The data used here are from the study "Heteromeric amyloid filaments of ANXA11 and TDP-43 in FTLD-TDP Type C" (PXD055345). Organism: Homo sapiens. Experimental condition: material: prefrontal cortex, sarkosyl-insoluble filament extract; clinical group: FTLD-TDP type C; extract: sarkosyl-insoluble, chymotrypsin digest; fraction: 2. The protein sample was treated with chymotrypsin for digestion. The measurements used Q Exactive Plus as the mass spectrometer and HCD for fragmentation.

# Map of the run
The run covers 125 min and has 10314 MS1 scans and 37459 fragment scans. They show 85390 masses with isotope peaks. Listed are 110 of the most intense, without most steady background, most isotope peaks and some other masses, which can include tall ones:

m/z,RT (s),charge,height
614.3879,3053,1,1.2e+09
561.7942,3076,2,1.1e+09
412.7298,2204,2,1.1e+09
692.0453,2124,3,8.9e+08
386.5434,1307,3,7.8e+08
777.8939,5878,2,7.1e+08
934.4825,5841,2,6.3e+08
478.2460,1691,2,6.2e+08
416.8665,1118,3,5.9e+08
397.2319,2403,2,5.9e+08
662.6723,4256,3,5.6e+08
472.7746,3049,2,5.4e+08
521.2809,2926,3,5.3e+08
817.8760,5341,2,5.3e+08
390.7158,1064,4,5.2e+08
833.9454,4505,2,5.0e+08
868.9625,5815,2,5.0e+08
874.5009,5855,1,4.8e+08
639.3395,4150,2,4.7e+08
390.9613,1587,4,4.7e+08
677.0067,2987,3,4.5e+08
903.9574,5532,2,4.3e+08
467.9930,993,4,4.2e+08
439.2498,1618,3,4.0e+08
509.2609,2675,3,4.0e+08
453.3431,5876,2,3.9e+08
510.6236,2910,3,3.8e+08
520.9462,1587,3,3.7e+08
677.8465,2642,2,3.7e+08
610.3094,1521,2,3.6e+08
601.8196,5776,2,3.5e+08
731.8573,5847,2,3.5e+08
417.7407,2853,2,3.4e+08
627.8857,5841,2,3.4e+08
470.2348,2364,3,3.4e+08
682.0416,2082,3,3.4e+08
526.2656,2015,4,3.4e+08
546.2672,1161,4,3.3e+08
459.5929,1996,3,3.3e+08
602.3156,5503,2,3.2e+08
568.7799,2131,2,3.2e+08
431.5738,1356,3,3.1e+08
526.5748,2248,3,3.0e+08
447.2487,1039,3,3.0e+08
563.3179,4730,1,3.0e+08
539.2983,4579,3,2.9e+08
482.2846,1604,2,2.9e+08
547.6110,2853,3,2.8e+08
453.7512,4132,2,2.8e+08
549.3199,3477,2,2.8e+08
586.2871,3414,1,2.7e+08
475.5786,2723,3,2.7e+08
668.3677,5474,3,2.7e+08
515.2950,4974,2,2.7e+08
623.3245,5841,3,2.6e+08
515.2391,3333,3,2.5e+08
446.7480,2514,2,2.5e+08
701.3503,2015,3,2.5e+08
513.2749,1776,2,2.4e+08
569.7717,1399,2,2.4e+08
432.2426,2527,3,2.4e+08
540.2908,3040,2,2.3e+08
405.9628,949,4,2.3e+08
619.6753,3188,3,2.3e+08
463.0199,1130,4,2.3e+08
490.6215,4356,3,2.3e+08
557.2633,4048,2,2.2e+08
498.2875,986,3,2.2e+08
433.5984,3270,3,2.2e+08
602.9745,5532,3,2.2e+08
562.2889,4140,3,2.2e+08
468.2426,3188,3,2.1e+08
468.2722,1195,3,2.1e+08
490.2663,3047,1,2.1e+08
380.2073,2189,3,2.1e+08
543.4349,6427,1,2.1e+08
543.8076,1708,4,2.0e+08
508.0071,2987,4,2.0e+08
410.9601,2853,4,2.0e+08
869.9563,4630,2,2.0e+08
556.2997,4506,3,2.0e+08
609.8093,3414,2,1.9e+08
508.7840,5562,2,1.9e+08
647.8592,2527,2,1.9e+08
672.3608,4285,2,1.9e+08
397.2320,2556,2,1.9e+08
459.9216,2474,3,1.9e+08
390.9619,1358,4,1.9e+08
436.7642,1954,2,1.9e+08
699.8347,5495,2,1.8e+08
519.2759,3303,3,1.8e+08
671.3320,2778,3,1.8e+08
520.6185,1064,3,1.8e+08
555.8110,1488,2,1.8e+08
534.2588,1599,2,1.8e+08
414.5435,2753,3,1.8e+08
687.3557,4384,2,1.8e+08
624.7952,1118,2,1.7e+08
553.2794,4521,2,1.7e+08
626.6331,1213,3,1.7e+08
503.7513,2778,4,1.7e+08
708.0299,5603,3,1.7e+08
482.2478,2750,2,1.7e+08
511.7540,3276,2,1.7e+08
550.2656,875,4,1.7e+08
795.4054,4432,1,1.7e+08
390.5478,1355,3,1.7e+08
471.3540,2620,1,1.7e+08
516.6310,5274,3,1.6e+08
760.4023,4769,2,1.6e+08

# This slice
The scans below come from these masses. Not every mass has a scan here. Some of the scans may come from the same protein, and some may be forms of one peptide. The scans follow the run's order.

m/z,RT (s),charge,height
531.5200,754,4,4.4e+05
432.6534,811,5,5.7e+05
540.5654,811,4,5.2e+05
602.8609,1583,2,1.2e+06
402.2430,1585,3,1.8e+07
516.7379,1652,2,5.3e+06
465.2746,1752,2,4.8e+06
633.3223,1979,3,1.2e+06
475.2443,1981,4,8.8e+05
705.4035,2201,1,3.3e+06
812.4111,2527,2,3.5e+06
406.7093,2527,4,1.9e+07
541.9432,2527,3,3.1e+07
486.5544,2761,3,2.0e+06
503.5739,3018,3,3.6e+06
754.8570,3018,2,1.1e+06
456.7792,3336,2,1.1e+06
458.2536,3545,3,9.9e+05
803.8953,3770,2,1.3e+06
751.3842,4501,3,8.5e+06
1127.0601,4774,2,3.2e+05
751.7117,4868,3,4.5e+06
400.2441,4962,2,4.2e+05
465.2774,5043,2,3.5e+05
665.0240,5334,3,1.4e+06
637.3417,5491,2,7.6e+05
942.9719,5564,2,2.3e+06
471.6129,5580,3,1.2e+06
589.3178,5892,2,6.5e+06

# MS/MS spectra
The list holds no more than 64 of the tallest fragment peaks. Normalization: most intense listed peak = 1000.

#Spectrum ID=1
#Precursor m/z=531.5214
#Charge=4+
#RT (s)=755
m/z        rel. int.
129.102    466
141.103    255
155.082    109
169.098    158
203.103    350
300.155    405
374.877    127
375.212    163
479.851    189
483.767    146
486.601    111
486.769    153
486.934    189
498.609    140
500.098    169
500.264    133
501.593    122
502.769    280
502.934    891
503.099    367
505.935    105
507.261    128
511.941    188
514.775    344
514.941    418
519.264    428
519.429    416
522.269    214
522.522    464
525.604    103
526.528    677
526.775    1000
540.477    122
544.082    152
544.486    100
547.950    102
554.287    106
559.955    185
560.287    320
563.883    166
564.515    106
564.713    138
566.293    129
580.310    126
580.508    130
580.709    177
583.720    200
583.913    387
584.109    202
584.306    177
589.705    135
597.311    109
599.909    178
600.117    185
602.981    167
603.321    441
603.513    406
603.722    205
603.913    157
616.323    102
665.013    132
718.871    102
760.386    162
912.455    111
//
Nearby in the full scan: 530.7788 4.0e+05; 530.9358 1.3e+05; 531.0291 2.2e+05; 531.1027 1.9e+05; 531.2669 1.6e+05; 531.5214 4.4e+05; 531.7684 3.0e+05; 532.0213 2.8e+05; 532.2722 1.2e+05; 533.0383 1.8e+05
What each peak is: -
Candidate sequences: not identified

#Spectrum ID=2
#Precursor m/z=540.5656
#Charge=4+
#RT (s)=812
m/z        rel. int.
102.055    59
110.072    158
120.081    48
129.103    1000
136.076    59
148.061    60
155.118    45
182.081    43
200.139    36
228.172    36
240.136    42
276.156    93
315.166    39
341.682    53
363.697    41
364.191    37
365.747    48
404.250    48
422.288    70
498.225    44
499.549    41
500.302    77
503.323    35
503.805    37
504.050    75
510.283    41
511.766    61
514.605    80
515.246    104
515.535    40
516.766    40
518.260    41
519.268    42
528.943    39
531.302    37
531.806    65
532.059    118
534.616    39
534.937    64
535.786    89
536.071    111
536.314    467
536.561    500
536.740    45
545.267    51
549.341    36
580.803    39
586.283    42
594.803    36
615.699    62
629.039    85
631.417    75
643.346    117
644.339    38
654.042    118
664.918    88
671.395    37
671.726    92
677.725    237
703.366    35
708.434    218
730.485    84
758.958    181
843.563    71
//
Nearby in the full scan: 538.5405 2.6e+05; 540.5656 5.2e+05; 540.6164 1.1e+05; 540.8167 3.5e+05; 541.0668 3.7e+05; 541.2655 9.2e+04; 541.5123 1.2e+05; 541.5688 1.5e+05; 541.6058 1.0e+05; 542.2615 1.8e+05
What each peak is: imm(E) = 102.055 | y1 = 148.061 | b2 = 200.139 | VK internal = 228.172 | y2 = 276.156 | b3 = 315.166 | b7-18^2 = 363.697 | y6^2 = 365.747 | y3 = 404.250 | y7^2 = 422.288 | b5-17 = 498.225 | y4 = 503.323 | b15^3 = 510.283 | b5 = 515.246 | parent-17^4 = 536.314 | parent-17^4+i = 536.561 | b11^2 = 545.267 | b12-17^2 = 586.283 | b12^2 = 594.803 | y17^3 = 615.699 | y5 = 631.417 | b6 = 643.346 | y18^3 = 654.042 | y12^2 = 664.918 | b19^3 = 671.395 | y19^3 = 677.725 | y13^2 = 708.434 | y6 = 730.485 | y14^2 = 758.958 | y7 = 843.563
Candidate sequences:
1. KAN(deam)AEKTSGSNVKIVKVKKE (98%)
Protein: ATP synthase F(1) complex subunit epsilon, mitochondrial (ATP5F1E, P56381)

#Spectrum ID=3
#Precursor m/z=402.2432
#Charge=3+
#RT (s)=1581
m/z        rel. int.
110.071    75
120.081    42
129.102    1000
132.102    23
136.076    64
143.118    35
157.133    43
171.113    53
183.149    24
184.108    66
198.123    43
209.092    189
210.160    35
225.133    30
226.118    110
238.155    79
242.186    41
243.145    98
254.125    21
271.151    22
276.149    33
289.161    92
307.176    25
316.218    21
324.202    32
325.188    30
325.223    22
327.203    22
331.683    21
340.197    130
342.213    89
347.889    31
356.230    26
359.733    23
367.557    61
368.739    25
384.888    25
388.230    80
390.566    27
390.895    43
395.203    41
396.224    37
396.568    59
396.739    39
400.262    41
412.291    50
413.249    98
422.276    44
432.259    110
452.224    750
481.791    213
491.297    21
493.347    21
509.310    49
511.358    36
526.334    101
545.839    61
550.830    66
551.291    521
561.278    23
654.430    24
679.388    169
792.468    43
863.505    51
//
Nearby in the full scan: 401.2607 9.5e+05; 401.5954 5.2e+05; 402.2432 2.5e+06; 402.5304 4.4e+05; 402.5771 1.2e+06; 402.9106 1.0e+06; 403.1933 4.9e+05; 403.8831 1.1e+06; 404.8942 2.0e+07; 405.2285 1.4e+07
What each peak is: imm(Y) = 136.076 | VA-28 internal = 143.118 | VA internal = 171.113 | b4-18^2 = 198.123 | b2-18 = 225.133 | b2-17 = 226.118 | IK internal = 242.186 | b2 = 243.145 | GGR internal = 271.151 | y5^2 = 276.149 | b3-18 = 324.202 | b3-17 = 325.188 | y6-17^2 = 331.683 | y6^2 = 340.197 | b3 = 342.213 | b7-17^2 = 368.739 | y7-17^2 = 388.230 | y3 = 395.203 | b4-17 = 396.224 | parent-17^3 = 396.568 | y7^2 = 396.739 | KVAI internal = 412.291 | b4 = 413.249 | y8^2 = 432.259 | y4 = 452.224 | y9^2 = 481.791 | b5-17 = 509.310 | b5 = 526.334 | y10^2 = 545.839 | y5 = 551.291 | b6 = 654.430 | y6 = 679.388 | y7 = 792.468 | y8 = 863.505
Candidate sequences:
1. NKVAIKVGGRY (99%)
Protein: Fascin (FSCN1, Q16658)

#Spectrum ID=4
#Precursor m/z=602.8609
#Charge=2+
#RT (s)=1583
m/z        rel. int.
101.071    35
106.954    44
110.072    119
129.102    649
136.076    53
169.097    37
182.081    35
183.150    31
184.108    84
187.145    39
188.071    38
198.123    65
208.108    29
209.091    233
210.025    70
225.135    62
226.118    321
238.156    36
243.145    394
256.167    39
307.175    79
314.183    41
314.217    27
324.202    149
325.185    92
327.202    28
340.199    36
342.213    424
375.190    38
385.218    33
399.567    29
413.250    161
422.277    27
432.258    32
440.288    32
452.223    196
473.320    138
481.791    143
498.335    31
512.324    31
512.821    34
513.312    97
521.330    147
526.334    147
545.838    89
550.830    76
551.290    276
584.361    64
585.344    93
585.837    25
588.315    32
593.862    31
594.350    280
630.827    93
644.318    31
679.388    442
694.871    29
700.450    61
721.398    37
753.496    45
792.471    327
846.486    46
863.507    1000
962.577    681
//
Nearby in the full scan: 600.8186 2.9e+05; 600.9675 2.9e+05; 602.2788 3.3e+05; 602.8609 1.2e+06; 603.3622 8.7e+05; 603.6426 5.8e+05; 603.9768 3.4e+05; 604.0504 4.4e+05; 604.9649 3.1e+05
The same neutral mass as scan 3, in a different charge state and at about the same time. Shared peaks include scan 3's y5, y6, y6^2, y7, y8, y8^2, y9^2 and y10^2.
What each peak is: imm(Y) = 136.076 | y1 = 182.081 | b2-18 = 225.135 | b2-17 = 226.118 | b2 = 243.145 | a3 = 314.217 | b3-18 = 324.202 | b3-17 = 325.185 | y6^2 = 340.199 | b3 = 342.213 | b4 = 413.250 | y8^2 = 432.258 | y4 = 452.223 | y9^2 = 481.791 | a5 = 498.335 | b10^2 = 512.324 | b10^2+i = 512.821 | b5 = 526.334 | y10^2 = 545.838 | y5 = 551.290 | parent-17^2 = 594.350 | y6 = 679.388 | b7 = 753.496 | y7 = 792.471 | y8-17 = 846.486 | y8 = 863.507 | y9 = 962.577
Candidate sequences:
1. NKVAIKVGGRY (99%)
Protein: Fascin (FSCN1, Q16658)

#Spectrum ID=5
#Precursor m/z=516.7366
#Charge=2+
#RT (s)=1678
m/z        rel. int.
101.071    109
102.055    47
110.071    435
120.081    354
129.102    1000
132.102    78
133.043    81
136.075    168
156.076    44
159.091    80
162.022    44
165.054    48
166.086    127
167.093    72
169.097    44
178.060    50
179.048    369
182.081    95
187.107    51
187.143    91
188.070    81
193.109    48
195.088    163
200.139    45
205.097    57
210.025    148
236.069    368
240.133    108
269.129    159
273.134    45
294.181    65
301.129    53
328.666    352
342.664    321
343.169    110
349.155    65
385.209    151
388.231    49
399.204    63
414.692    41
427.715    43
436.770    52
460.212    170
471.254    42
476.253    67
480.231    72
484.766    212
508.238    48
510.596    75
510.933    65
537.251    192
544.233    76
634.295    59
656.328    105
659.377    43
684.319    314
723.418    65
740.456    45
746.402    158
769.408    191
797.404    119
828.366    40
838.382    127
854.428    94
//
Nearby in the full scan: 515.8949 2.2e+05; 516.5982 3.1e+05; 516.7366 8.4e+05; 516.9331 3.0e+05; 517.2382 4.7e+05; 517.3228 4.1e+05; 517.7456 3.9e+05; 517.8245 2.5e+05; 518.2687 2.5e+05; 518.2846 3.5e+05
What each peak is: imm(E) = 102.055 | imm(H) = 110.071 | imm(F) = 120.081 | imm(C(cam)) = 133.043 | y1 = 179.048 | y2 = 236.069 | b5^2 = 269.129 | b6^2 = 342.664 | b3 = 343.169 | y3 = 349.155 | b7^2 = 399.204 | b8^2 = 427.715 | b4 = 480.231 | b5 = 537.251 | a6 = 656.328 | b6 = 684.319 | a7 = 769.408 | b7 = 797.404 | b8 = 854.428
Candidate sequences:
1. RGEHGFIGC(cam) (99%)
Protein: Fascin (FSCN1, Q16658)

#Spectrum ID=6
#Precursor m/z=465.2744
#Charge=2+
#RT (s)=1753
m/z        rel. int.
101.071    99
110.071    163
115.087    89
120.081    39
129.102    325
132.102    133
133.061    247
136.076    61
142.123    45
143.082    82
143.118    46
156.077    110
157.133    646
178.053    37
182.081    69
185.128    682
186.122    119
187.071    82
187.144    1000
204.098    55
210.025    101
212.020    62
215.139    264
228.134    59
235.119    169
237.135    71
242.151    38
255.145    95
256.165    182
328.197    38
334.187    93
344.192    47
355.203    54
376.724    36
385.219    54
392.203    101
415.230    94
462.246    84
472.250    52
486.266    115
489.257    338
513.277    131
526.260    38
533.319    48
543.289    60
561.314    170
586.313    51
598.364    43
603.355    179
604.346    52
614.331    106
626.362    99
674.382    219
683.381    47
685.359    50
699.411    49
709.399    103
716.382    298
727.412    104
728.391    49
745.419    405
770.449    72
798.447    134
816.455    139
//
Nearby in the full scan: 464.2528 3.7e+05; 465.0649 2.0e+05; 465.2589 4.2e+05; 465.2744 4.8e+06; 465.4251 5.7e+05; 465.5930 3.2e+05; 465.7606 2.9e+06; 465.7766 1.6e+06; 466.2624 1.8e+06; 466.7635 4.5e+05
What each peak is: imm(Q) = 101.071 | y1 = 132.102 | a2 = 157.133 | b2 = 185.128 | y2-18 = 242.151 | b3 = 256.165 | AAGK internal = 328.197 | AGKS internal = 344.192 | KSAQ internal = 415.230 | y7 = 674.382 | y8-18 = 727.412 | y8-17 = 728.391 | y8 = 745.419 | a9 = 770.449 | b9 = 798.447 | y9 = 816.455
Candidate sequences:
1. LAAAGKSAQL (95%)
Protein: NADH-ubiquinone oxidoreductase chain 5 (MT-ND5, P03915)

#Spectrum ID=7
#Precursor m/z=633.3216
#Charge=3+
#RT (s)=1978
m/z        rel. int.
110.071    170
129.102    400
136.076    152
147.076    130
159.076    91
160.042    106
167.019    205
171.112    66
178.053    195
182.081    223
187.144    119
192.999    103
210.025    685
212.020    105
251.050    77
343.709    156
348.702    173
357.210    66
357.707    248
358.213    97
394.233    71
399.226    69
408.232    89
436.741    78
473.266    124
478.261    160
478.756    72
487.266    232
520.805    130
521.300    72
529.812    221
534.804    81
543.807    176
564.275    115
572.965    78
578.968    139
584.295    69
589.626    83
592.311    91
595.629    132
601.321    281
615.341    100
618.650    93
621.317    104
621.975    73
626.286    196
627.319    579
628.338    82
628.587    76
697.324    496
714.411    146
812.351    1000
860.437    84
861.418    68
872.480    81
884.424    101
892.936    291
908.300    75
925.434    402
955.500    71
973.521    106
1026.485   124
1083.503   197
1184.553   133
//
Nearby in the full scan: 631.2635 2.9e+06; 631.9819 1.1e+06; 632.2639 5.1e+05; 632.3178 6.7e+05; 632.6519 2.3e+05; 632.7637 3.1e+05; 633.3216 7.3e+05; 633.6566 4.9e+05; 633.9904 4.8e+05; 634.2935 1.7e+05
What each peak is: imm(Y) = 136.076 | TG internal = 159.076 | b2 = 171.112 | y1 = 182.081 | b6-18^2 = 348.702 | b6^2 = 357.707 | b7-18^2 = 399.226 | b7^2 = 408.232 | b8^2 = 436.741 | b9-18^2 = 478.261 | b9-17^2 = 478.756 | b9^2 = 487.266 | b10-18^2 = 534.804 | b10^2 = 543.807 | b11-18^2 = 592.311 | y16^3 = 595.629 | b11^2 = 601.321 | b5 = 615.341 | y5 = 626.286 | parent-18^3 = 627.319 | y6 = 697.324 | b6 = 714.411 | y7 = 812.351 | b8 = 872.480 | y16-17^2 = 884.424 | y16^2 = 892.936 | y8 = 925.434 | b9 = 973.521 | y9 = 1026.485 | y10 = 1083.503 | y11 = 1184.553
Candidate sequences:
1. IGC(cam)RKVTGTLDANRSSY (99%)
Protein: Fascin (FSCN1, Q16658)

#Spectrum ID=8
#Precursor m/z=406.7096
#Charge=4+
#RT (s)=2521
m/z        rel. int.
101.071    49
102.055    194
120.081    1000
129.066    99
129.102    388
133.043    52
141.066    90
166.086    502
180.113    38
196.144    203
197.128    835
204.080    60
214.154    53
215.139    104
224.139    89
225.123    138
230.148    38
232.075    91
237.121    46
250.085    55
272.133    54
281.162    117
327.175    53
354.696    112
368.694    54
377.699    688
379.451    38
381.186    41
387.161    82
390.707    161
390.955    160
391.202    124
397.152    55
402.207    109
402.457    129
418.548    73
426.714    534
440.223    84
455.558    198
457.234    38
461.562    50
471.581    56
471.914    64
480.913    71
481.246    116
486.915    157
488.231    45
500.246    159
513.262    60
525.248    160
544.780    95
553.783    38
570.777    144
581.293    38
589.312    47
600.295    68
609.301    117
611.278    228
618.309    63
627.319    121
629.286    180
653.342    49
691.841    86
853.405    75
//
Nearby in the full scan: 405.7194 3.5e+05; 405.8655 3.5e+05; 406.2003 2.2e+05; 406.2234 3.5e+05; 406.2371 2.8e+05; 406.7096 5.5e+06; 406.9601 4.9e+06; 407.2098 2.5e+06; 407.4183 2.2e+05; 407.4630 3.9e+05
What each peak is: a1 = 101.071 | imm(E) = 102.055 | imm(F) = 120.081 | imm(C(cam)) = 133.043 | y1 = 166.086 | C(cam)A-28 internal = 204.080 | a2 = 214.154 | b2-18 = 224.139 | b2-17 = 225.123 | TK internal = 230.148 | C(cam)A internal = 232.075 | y2 = 237.121 | DR internal = 272.133 | y5^2 = 327.175 | y6-18^2 = 368.694 | y6^2 = 377.699 | DRD internal = 387.161 | y3 = 397.152 | parent-18^4 = 402.207 | parent-17^4 = 402.457 | y10^3 = 418.548 | b7-18^2 = 426.714 | y11^3 = 461.562 | b12^3 = 486.915 | IDRD internal = 500.246 | y8^2 = 513.262 | y4 = 525.248 | y9^2 = 570.777 | b5-18 = 581.293 | y10-18^2 = 618.309 | y10^2 = 627.319 | y5 = 653.342 | y11^2 = 691.841 | b7-17 = 853.405
Candidate sequences:
1. QLEIDRDTKKC(cam)AF (99%)
Protein: Fascin (FSCN1, Q16658)

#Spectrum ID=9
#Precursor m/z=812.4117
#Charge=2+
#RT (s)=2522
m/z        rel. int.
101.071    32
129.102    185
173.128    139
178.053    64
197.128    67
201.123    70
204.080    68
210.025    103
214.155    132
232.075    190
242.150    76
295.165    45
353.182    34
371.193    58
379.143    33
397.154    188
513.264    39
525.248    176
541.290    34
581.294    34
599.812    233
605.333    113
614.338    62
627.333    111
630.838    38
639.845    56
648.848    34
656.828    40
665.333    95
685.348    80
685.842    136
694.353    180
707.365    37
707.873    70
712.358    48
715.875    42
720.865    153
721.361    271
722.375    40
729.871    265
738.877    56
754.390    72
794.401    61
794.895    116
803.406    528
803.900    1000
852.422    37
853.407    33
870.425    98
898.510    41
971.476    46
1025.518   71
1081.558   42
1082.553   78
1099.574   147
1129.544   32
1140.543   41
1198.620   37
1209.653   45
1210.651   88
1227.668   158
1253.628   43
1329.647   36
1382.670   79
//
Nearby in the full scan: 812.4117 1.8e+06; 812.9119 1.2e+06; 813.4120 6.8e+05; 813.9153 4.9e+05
Same neutral mass as scan 8, at another charge and at about the same time. Recurring here: scan 8's y3, y4 and y8^2.
What each peak is: a1 = 101.071 | C(cam)A-28 internal = 204.080 | a2 = 214.155 | C(cam)A internal = 232.075 | b2 = 242.150 | b3-18 = 353.182 | b3 = 371.193 | y3-18 = 379.143 | y3 = 397.154 | y8^2 = 513.264 | y4 = 525.248 | b9-18^2 = 541.290 | b5-18 = 581.294 | b10-18^2 = 605.333 | b10^2 = 614.338 | b11-18^2 = 685.348 | b11-17^2 = 685.842 | b11^2 = 694.353 | b12-18^2 = 720.865 | b12-17^2 = 721.361 | b12^2 = 729.871 | y6 = 754.390 | parent-18^2 = 803.406 | parent-17^2 = 803.900 | b7-18 = 852.422 | b7-17 = 853.407 | b7 = 870.425 | b8 = 971.476 | y8 = 1025.518 | b9-18 = 1081.558 | b9-17 = 1082.553 | b9 = 1099.574 | y9 = 1140.543 | b10-18 = 1209.653 | b10-17 = 1210.651 | b10 = 1227.668 | y10 = 1253.628 | y11 = 1382.670
Candidate sequences:
1. QLEIDRDTKKC(cam)AF (99%)
Protein: Fascin (FSCN1, Q16658)

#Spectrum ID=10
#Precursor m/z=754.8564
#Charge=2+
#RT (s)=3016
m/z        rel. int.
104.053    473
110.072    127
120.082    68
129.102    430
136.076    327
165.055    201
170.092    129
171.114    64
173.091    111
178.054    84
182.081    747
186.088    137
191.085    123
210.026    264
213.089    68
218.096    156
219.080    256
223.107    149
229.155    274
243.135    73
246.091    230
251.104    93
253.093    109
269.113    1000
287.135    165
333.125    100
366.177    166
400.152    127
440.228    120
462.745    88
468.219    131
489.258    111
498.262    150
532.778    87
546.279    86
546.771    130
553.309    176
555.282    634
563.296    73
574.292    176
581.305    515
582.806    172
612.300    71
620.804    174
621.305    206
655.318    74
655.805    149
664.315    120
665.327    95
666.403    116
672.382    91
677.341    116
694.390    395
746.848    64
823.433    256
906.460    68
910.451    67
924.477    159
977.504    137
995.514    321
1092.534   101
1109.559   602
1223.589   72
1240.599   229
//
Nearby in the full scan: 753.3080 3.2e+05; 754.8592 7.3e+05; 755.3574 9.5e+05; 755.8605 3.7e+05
What each peak is: imm(M) = 104.053 | imm(H) = 110.072 | imm(Y) = 136.076 | TA internal = 173.091 | y1 = 182.081 | AN internal = 186.088 | MS-28 internal = 191.085 | NM-28 internal = 218.096 | MS internal = 219.080 | IE internal = 243.135 | NM internal = 246.091 | y2-18 = 251.104 | DH internal = 253.093 | y2 = 269.113 | TAN internal = 287.135 | NMS internal = 333.125 | DHI internal = 366.177 | y3 = 400.152 | a4 = 440.228 | b8^2 = 462.745 | b4 = 468.219 | b9-18^2 = 489.258 | b9^2 = 498.262 | b10-18^2 = 546.279 | b10-17^2 = 546.771 | a5 = 553.309 | b10^2 = 555.282 | b5-18 = 563.296 | b5 = 581.305 | b11^2 = 620.804 | b11^2+i = 621.305 | b12-18^2 = 655.318 | b12-17^2 = 655.805 | b12^2 = 664.315 | b6 = 694.390 | b7 = 823.433 | b8-18 = 906.460 | b8 = 924.477 | b9-18 = 977.504 | b9 = 995.514 | b10-17 = 1092.534 | b10 = 1109.559 | b11 = 1240.599
Candidate sequences:
1. SKDHIIETANMSY (98%)
Protein: NADH-ubiquinone oxidoreductase chain 5 (MT-ND5, P03915)

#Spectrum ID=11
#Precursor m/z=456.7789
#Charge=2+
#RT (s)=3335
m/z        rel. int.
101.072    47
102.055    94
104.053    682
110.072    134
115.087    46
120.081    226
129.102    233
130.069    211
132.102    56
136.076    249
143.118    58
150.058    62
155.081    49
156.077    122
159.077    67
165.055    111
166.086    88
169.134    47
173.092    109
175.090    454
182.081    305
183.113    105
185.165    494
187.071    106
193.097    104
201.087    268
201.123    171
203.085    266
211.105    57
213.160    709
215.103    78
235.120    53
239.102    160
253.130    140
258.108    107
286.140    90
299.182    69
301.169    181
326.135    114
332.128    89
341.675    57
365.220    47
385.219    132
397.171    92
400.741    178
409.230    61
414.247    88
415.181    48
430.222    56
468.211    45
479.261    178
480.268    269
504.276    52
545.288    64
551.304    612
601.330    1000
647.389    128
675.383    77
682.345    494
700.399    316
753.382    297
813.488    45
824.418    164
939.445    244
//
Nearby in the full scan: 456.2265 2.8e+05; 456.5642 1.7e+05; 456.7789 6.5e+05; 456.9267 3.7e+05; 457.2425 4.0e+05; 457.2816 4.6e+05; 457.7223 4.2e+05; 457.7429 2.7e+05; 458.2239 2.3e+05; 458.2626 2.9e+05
What each peak is: imm(E) = 102.055 | y1 = 132.102 | a2 = 185.165 | y2-18 = 201.123 | b2 = 213.160 | y5^2 = 301.169 | y4 = 504.276 | y5 = 601.330 | y6 = 700.399 | y7 = 813.488
Candidate sequences:
1. VLVPERSI (75%)
2. VLVPSREL (15%)

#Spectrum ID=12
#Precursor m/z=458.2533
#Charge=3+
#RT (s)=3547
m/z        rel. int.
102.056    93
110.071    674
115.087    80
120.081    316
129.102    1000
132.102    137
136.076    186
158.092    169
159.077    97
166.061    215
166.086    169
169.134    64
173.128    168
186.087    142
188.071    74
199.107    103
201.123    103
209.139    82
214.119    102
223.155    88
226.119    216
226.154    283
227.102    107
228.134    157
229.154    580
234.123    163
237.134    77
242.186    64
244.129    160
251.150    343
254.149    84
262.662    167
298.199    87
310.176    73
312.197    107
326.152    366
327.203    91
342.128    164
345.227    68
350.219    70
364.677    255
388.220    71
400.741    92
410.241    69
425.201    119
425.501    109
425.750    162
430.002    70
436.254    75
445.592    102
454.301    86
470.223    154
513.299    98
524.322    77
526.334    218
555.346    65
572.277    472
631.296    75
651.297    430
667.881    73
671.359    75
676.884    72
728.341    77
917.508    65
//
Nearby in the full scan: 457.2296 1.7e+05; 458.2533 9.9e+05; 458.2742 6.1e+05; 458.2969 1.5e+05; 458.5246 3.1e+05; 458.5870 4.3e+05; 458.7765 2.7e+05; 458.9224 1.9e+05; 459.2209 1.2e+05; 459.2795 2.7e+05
What each peak is: imm(E) = 102.056 | imm(Y) = 136.076 | a2 = 158.092 | b2 = 186.087 | y2 = 310.176 | b6^2 = 312.197 | y5^2 = 326.152 | b4-17 = 410.241 | y3 = 425.201 | b5 = 526.334 | y5 = 651.297
Candidate sequences:
1. NALKVPVPEDKY (99%)
Protein: ATP synthase peripheral stalk subunit d, mitochondrial (ATP5PD, O75947)

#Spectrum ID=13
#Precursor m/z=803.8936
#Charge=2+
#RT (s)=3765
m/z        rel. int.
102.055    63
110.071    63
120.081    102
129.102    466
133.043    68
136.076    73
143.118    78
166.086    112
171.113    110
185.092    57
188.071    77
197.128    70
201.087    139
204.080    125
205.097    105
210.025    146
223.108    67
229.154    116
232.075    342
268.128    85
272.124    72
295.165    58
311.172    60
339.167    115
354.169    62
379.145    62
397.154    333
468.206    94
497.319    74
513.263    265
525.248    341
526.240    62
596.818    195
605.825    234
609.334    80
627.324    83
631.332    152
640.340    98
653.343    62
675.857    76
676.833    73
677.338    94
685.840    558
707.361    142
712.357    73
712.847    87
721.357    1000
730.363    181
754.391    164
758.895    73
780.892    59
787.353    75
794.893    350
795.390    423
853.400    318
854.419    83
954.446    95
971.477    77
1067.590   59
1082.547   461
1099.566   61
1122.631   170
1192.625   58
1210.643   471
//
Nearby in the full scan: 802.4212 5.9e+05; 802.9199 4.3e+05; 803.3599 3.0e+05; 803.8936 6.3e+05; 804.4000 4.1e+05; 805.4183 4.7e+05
Compared with scan 9, this peptide measures about 17.04 Da lighter. Shared peaks include scan 9's y3, y4, y6 and y8^2. Moved by the same mass, divided by the ion's charge: that scan's b7 to 853.400, b8 to 954.446, b9 to 1082.547, b10 to 1210.643, b10^2 to 605.825.
What each peak is: imm(E) = 102.055 | imm(F) = 120.081 | imm(C(cam)) = 133.043 | y1 = 166.086 | a2 = 197.128 | C(cam)A-28 internal = 204.080 | C(cam)A internal = 232.075 | b3 = 354.169 | y3-18 = 379.145 | y3 = 397.154 | y8^2 = 513.263 | y4 = 525.248 | b10-18^2 = 596.818 | b10^2 = 605.825 | y10^2 = 627.324 | y5 = 653.343 | b11-18^2 = 676.833 | b11-18^2+i = 677.338 | b11^2 = 685.840 | b12-18^2 = 712.357 | b12-17^2 = 712.847 | b12^2 = 721.357 | y6 = 754.391 | parent-18^2 = 794.893 | parent-17^2 = 795.390 | b7 = 853.400 | b8 = 954.446 | b9 = 1082.547 | b10-18 = 1192.625 | b10 = 1210.643
Candidate sequences:
1. (pyro)-QLEIDRDTKKC(cam)AF (99%)
Protein: Fascin (FSCN1, Q16658)

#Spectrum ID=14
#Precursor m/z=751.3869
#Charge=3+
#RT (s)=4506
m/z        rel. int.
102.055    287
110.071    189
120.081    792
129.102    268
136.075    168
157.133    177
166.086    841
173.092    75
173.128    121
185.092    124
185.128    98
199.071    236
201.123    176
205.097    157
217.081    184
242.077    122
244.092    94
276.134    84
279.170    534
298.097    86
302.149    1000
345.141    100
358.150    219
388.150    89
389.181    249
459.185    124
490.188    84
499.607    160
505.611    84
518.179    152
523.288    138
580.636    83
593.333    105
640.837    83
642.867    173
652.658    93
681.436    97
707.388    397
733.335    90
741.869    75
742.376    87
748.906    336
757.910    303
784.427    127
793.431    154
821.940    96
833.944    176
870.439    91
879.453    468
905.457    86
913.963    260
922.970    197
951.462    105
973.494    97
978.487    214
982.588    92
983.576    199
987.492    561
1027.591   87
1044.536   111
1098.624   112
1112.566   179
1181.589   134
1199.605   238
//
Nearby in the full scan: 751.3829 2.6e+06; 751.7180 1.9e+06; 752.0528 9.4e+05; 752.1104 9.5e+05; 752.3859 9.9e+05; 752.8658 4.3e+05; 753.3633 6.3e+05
What each peak is: imm(E) = 102.055 | imm(F) = 120.081 | LA-28 internal = 157.133 | y1 = 166.086 | TA internal = 173.092 | a2 = 173.128 | LA internal = 185.128 | SE-18 internal = 199.071 | b2 = 201.123 | SE internal = 217.081 | AGD internal = 244.092 | y2 = 279.170 | TAGD internal = 345.141 | b12^2 = 593.333 | b13^2 = 642.867 | b14^2 = 707.388 | b15-18^2 = 748.906 | b15^2 = 757.910 | b16-18^2 = 784.427 | b16^2 = 793.431 | b17^2 = 821.940 | b18^2 = 879.453 | b19-18^2 = 913.963 | b19^2 = 922.970 | b20-18^2 = 978.487 | b20^2 = 987.492 | b10 = 1027.591 | b11 = 1098.624
Candidate sequences:
1. VTSKKNGQLAASVETAGDSELF (99%)
Protein: Fascin (FSCN1, Q16658)

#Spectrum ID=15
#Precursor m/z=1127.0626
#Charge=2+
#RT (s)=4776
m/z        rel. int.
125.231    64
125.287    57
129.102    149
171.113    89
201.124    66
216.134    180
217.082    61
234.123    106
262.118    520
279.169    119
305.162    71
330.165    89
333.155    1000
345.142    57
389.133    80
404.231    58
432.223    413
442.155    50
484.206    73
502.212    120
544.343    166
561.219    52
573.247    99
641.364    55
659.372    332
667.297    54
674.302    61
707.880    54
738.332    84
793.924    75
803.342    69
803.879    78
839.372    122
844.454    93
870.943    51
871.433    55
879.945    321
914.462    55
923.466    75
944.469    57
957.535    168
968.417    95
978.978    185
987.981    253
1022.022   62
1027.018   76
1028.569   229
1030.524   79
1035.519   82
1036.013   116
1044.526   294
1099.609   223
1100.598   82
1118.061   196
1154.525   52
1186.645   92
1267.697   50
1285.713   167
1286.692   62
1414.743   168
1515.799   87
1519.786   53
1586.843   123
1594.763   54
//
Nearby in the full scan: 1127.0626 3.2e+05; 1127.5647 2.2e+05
Against scan 14, the neutral mass is about 0.97 Da heavier. Recurring here: scan 14's b2 and y2. Shifted by that mass, divided by the ion's charge: that scan's b10 to 1028.569, b11 to 1099.609, b14^2 to 707.880, b16^2 to 793.924, b18^2 to 879.945.
What each peak is: b2 = 201.124 | SK internal = 216.134 | SE internal = 217.082 | y2 = 279.169 | VET internal = 330.165 | TAGD internal = 345.142 | GDSE internal = 389.133 | b5 = 544.343 | b6-18 = 641.364 | b6 = 659.372 | y6 = 667.297 | b14^2 = 707.880 | y7 = 738.332 | b16^2 = 793.924 | y8 = 839.372 | b8 = 844.454 | b18-18^2 = 870.943 | b18-17^2 = 871.433 | b18^2 = 879.945 | b19-18^2 = 914.462 | b19^2 = 923.466 | b9 = 957.535 | y9 = 968.417 | b20-18^2 = 978.978 | b20^2 = 987.981 | y20^2 = 1027.018 | b10 = 1028.569 | b21-18^2 = 1035.519 | b21-17^2 = 1036.013 | b21^2 = 1044.526 | b11 = 1099.609 | parent-18^2 = 1118.061 | y11 = 1154.525 | b12 = 1186.645 | b13-18 = 1267.697 | b13 = 1285.713 | b14 = 1414.743 | b15 = 1515.799 | b16 = 1586.843 | y16 = 1594.763
Candidate sequences:
1. VTSKKN(deam)GQLAASVETAGDSELF (98%)
Protein: Fascin (FSCN1, Q16658)

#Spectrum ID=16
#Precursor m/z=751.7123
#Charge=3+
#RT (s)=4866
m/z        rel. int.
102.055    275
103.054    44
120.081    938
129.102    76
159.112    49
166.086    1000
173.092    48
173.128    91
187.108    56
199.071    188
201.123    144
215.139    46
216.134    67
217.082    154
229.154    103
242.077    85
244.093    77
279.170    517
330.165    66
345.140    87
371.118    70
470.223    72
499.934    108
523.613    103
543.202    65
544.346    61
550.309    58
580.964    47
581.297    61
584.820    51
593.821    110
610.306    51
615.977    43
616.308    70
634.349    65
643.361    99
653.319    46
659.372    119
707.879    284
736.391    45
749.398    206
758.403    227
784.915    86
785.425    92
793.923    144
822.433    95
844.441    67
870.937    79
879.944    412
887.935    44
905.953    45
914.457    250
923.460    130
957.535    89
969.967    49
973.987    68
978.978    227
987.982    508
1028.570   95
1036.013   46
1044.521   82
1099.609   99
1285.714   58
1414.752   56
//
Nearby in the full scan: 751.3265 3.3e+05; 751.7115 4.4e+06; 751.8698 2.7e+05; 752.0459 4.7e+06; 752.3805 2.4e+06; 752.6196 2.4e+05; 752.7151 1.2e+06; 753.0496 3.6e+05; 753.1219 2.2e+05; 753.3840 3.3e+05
Same neutral mass as scan 15, in a different charge state, but 2 min later. The peaks in common include scan 15's b14, b14^2, b16^2, b18^2, b19^2, b20^2, b21^2 and y2.
What each peak is: imm(E) = 102.055 | imm(F) = 120.081 | SV-28 internal = 159.112 | y1 = 166.086 | TA internal = 173.092 | a2 = 173.128 | SV internal = 187.108 | SE-18 internal = 199.071 | b2 = 201.123 | SK internal = 216.134 | SE internal = 217.082 | AGD internal = 244.093 | y2 = 279.170 | VET internal = 330.165 | TAGD internal = 345.140 | b5 = 544.346 | b11^2 = 550.309 | b12-18^2 = 584.820 | b12^2 = 593.821 | b13-18^2 = 634.349 | b13^2 = 643.361 | b6 = 659.372 | b14^2 = 707.879 | b15-18^2 = 749.398 | b15^2 = 758.403 | b16-18^2 = 784.915 | b16^2 = 793.923 | b17^2 = 822.433 | b18-18^2 = 870.937 | b18^2 = 879.944 | b19-18^2 = 914.457 | b19^2 = 923.460 | b9 = 957.535 | b20-18^2 = 978.978 | b20^2 = 987.982 | b10 = 1028.570 | b21-17^2 = 1036.013 | b21^2 = 1044.521 | b11 = 1099.609 | b13 = 1285.714 | b14 = 1414.752
Candidate sequences:
1. VTSKKN(deam)GQLAASVETAGDSELF (98%)
Protein: Fascin (FSCN1, Q16658)

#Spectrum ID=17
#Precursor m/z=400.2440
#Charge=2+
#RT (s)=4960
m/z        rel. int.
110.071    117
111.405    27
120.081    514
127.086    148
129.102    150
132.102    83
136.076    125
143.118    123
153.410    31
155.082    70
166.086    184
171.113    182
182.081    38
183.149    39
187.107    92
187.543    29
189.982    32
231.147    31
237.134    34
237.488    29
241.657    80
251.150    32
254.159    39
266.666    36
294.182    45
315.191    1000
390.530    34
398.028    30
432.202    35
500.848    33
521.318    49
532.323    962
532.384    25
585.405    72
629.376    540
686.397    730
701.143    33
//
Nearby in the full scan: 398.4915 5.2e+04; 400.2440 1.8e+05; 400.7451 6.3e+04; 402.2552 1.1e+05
What each peak is: imm(F) = 120.081 | GP-28 internal = 127.086 | a2 = 143.118 | GP internal = 155.082 | y1 = 166.086 | b2 = 171.113 | PR internal = 254.159 | y4^2 = 266.666 | y5^2 = 315.191 | b5 = 521.318 | y4 = 532.323 | y5 = 629.376 | y6 = 686.397
Candidate sequences:
1. LGPPRLF (90%)
Protein: Rho guanine nucleotide exchange factor 10-like protein (ARHGEF10L, Q9HCE6)

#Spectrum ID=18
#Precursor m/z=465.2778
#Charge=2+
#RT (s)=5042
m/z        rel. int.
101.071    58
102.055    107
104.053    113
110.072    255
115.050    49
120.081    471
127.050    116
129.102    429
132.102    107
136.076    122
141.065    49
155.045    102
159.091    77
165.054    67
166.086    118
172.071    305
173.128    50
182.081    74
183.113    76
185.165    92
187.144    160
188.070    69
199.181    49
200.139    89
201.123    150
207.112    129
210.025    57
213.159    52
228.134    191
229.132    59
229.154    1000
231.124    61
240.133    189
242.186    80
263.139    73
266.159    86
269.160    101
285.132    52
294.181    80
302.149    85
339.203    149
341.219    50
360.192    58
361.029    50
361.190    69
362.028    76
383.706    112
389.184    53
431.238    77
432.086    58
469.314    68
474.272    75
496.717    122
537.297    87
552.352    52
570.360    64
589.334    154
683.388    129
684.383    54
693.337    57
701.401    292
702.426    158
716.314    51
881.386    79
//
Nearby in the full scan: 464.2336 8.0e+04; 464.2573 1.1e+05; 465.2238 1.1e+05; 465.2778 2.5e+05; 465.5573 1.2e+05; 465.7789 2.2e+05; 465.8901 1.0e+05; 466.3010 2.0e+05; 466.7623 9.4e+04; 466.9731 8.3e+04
What each peak is: imm(M) = 104.053 | b2 = 115.050 | y1 = 132.102 | a3 = 200.139 | b3 = 228.134 | y2 = 229.154 | b4 = 341.219 | y3 = 360.192 | KTM internal = 361.190 | b5 = 469.314 | LKTM internal = 474.272 | b6-18 = 552.352 | b6 = 570.360 | y5 = 589.334 | b7-18 = 683.388 | b7 = 701.401 | y6 = 702.426
Candidate sequences:
1. GGLLKTMPL (99%)
Protein: NADH-ubiquinone oxidoreductase chain 5 (MT-ND5, P03915)

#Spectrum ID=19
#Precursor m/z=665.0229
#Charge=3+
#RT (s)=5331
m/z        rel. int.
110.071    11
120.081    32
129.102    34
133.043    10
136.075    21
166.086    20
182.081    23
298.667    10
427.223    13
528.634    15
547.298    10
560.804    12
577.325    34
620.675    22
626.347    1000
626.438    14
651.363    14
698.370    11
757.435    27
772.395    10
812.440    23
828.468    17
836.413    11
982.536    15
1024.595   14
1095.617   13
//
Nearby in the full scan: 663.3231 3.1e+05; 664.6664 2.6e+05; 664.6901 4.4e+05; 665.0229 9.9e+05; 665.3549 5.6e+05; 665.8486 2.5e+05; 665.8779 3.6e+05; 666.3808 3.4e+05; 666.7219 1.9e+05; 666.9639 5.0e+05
What each peak is: -
Candidate sequences: unidentified

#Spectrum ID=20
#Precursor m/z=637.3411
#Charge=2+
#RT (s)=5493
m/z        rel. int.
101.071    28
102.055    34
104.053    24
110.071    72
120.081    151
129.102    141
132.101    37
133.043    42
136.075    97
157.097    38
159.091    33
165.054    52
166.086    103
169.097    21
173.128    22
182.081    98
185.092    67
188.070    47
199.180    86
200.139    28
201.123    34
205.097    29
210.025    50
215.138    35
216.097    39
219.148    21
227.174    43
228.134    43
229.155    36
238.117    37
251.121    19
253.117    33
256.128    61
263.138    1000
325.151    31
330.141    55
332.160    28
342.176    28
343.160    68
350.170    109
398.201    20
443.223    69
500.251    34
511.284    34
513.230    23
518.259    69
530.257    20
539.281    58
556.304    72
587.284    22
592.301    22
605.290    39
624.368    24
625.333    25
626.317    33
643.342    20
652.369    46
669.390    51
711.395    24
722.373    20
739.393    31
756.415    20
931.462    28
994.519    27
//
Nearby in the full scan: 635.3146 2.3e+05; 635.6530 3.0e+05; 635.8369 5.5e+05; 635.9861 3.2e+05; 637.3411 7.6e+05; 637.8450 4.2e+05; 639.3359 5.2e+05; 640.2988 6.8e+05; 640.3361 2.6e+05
What each peak is: imm(F) = 120.081 | SP-28 internal = 157.097 | y1 = 166.086 | PA internal = 169.097 | IS-28 internal = 173.128 | SP internal = 185.092 | a2 = 199.180 | NI-28 internal = 200.139 | IS internal = 201.123 | IT internal = 215.138 | TN internal = 216.097 | b2 = 227.174 | NI internal = 228.134 | SPA-18 internal = 238.117 | SPA internal = 256.128 | y2 = 263.138 | TNN internal = 330.141 | y3-18 = 332.160 | NNI internal = 342.176 | SPAS internal = 343.160 | y3 = 350.170 | ITNN internal = 443.223 | y5-18 = 500.251 | y5 = 518.259 | b5-17 = 539.281 | b5 = 556.304 | y6-18 = 587.284 | y6 = 605.290 | b6-17 = 652.369 | b6 = 669.390 | b7-17 = 739.393 | b7 = 756.415 | b10-17 = 994.519
Candidate sequences:
1. LITNNISPASPF (99%)
Protein: NADH-ubiquinone oxidoreductase chain 5 (MT-ND5, P03915)

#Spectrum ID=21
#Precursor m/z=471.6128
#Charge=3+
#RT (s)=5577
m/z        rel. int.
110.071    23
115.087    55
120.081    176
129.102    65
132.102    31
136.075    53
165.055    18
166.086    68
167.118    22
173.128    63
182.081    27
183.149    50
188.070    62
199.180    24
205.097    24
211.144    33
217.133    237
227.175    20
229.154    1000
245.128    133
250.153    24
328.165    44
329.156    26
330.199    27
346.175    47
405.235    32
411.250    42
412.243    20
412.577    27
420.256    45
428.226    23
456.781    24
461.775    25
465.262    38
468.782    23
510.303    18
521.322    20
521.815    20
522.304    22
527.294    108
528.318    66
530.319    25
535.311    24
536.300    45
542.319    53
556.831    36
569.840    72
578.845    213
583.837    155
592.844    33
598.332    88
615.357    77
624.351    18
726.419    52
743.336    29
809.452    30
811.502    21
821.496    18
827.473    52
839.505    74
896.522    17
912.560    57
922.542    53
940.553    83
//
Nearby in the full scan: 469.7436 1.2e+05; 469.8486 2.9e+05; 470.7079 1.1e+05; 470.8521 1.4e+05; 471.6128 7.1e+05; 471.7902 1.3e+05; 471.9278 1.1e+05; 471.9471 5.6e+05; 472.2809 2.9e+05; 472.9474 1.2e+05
What each peak is: imm(F) = 120.081 | y1 = 132.102 | y2-18 = 211.144 | PF-28 internal = 217.133 | y2 = 229.154 | PF internal = 245.128 | PFT-18 internal = 328.165 | b3 = 329.156 | y3 = 330.199 | PFT internal = 346.175 | b8-18^2 = 411.250 | b8^2 = 420.256 | b4 = 428.226 | b9^2 = 468.782 | b5 = 527.294 | b10^2 = 542.319 | b11-18^2 = 583.837 | b11^2 = 592.844 | b6 = 598.332 | b7 = 726.419 | b8-18 = 821.496 | b8 = 839.505
Candidate sequences:
1. DGRVVAKLPFTPL (99%)
Protein: Calcium load-activated calcium channel (TMCO1, Q9UM00)

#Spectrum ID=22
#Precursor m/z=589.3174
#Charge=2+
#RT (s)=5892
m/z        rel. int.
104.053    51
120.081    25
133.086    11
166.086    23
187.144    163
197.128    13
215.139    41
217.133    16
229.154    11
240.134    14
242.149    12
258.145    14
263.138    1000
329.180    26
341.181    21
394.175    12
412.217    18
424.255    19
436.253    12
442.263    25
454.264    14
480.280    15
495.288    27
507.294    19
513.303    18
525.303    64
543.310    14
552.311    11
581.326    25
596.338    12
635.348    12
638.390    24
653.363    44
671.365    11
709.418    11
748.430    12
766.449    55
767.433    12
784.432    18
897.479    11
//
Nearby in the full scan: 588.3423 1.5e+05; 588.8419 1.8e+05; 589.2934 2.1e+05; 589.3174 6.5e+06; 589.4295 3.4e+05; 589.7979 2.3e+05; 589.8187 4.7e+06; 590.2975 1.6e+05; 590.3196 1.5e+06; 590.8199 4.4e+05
What each peak is: imm(M) = 104.053 | imm(F) = 120.081 | y1 = 166.086 | a2 = 187.144 | b2-18 = 197.128 | b2 = 215.139 | IGS-18 internal = 240.134 | LAG internal = 242.149 | IGS internal = 258.145 | y2 = 263.138 | GSLA internal = 329.180 | b4-18 = 341.181 | y3 = 394.175 | b5-18 = 454.264 | b6-18 = 525.303 | b6 = 543.310 | b7-18 = 638.390 | b8-18 = 709.418 | b9-18 = 766.449 | b10-18 = 897.479
Candidate sequences:
1. TIGSLALAGMPF (90%)
Protein: NADH-ubiquinone oxidoreductase chain 5 (MT-ND5, P03915)

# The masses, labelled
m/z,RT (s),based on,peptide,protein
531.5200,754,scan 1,unlabelled,-
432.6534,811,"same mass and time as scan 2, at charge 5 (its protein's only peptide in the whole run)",KAN(deam)AEKTSGSNVKIVKVKKE,ATP5F1E (rests on one peptide)
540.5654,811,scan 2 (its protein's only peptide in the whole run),KAN(deam)AEKTSGSNVKIVKVKKE,ATP5F1E (rests on one peptide)
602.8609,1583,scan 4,NKVAIKVGGRY,FSCN1
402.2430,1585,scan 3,NKVAIKVGGRY,FSCN1
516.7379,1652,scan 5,RGEHGFIGC(cam),FSCN1
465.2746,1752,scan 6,LAAAGKSAQL,MT-ND5
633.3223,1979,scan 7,IGC(cam)RKVTGTLDANRSSY,FSCN1
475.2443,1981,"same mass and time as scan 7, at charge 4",IGC(cam)RKVTGTLDANRSSY,FSCN1
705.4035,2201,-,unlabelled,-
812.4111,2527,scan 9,QLEIDRDTKKC(cam)AF,FSCN1
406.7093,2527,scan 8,QLEIDRDTKKC(cam)AF,FSCN1
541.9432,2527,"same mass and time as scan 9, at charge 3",QLEIDRDTKKC(cam)AF,FSCN1
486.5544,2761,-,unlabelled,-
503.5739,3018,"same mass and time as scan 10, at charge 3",SKDHIIETANMSY,MT-ND5
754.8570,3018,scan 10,SKDHIIETANMSY,MT-ND5
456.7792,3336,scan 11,VLVPERSI (uncertain),-
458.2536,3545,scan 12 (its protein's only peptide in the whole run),NALKVPVPEDKY,ATP5PD (rests on one peptide)
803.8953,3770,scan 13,(pyro)-QLEIDRDTKKC(cam)AF,FSCN1
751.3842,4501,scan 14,VTSKKNGQLAASVETAGDSELF,FSCN1
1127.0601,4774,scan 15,VTSKKN(deam)GQLAASVETAGDSELF,FSCN1
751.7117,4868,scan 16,VTSKKN(deam)GQLAASVETAGDSELF,FSCN1
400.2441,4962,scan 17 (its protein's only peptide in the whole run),LGPPRLF,ARHGEF10L (rests on one peptide)
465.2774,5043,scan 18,GGLLKTMPL,MT-ND5
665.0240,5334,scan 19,unlabelled,-
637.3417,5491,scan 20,LITNNISPASPF,MT-ND5
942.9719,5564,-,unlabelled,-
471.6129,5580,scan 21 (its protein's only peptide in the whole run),DGRVVAKLPFTPL,TMCO1 (rests on one peptide)
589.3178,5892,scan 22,TIGSLALAGMPF,MT-ND5

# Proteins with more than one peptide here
- Scans 3, 4, 5, 7, 8, 9, 13, 14, 15 and 16: 5 peptides of Fascin (FSCN1, Q16658). These scans cover residues 295-307, 355-376, 389-411 and 459-469 of its 493 residues.
- Scans 6, 10, 18, 20 and 22: 5 peptides of NADH-ubiquinone oxidoreductase chain 5 (MT-ND5, P03915). These scans cover residues 218-227, 360-368, 374-385, 391-403 and 467-478 of its 603 residues.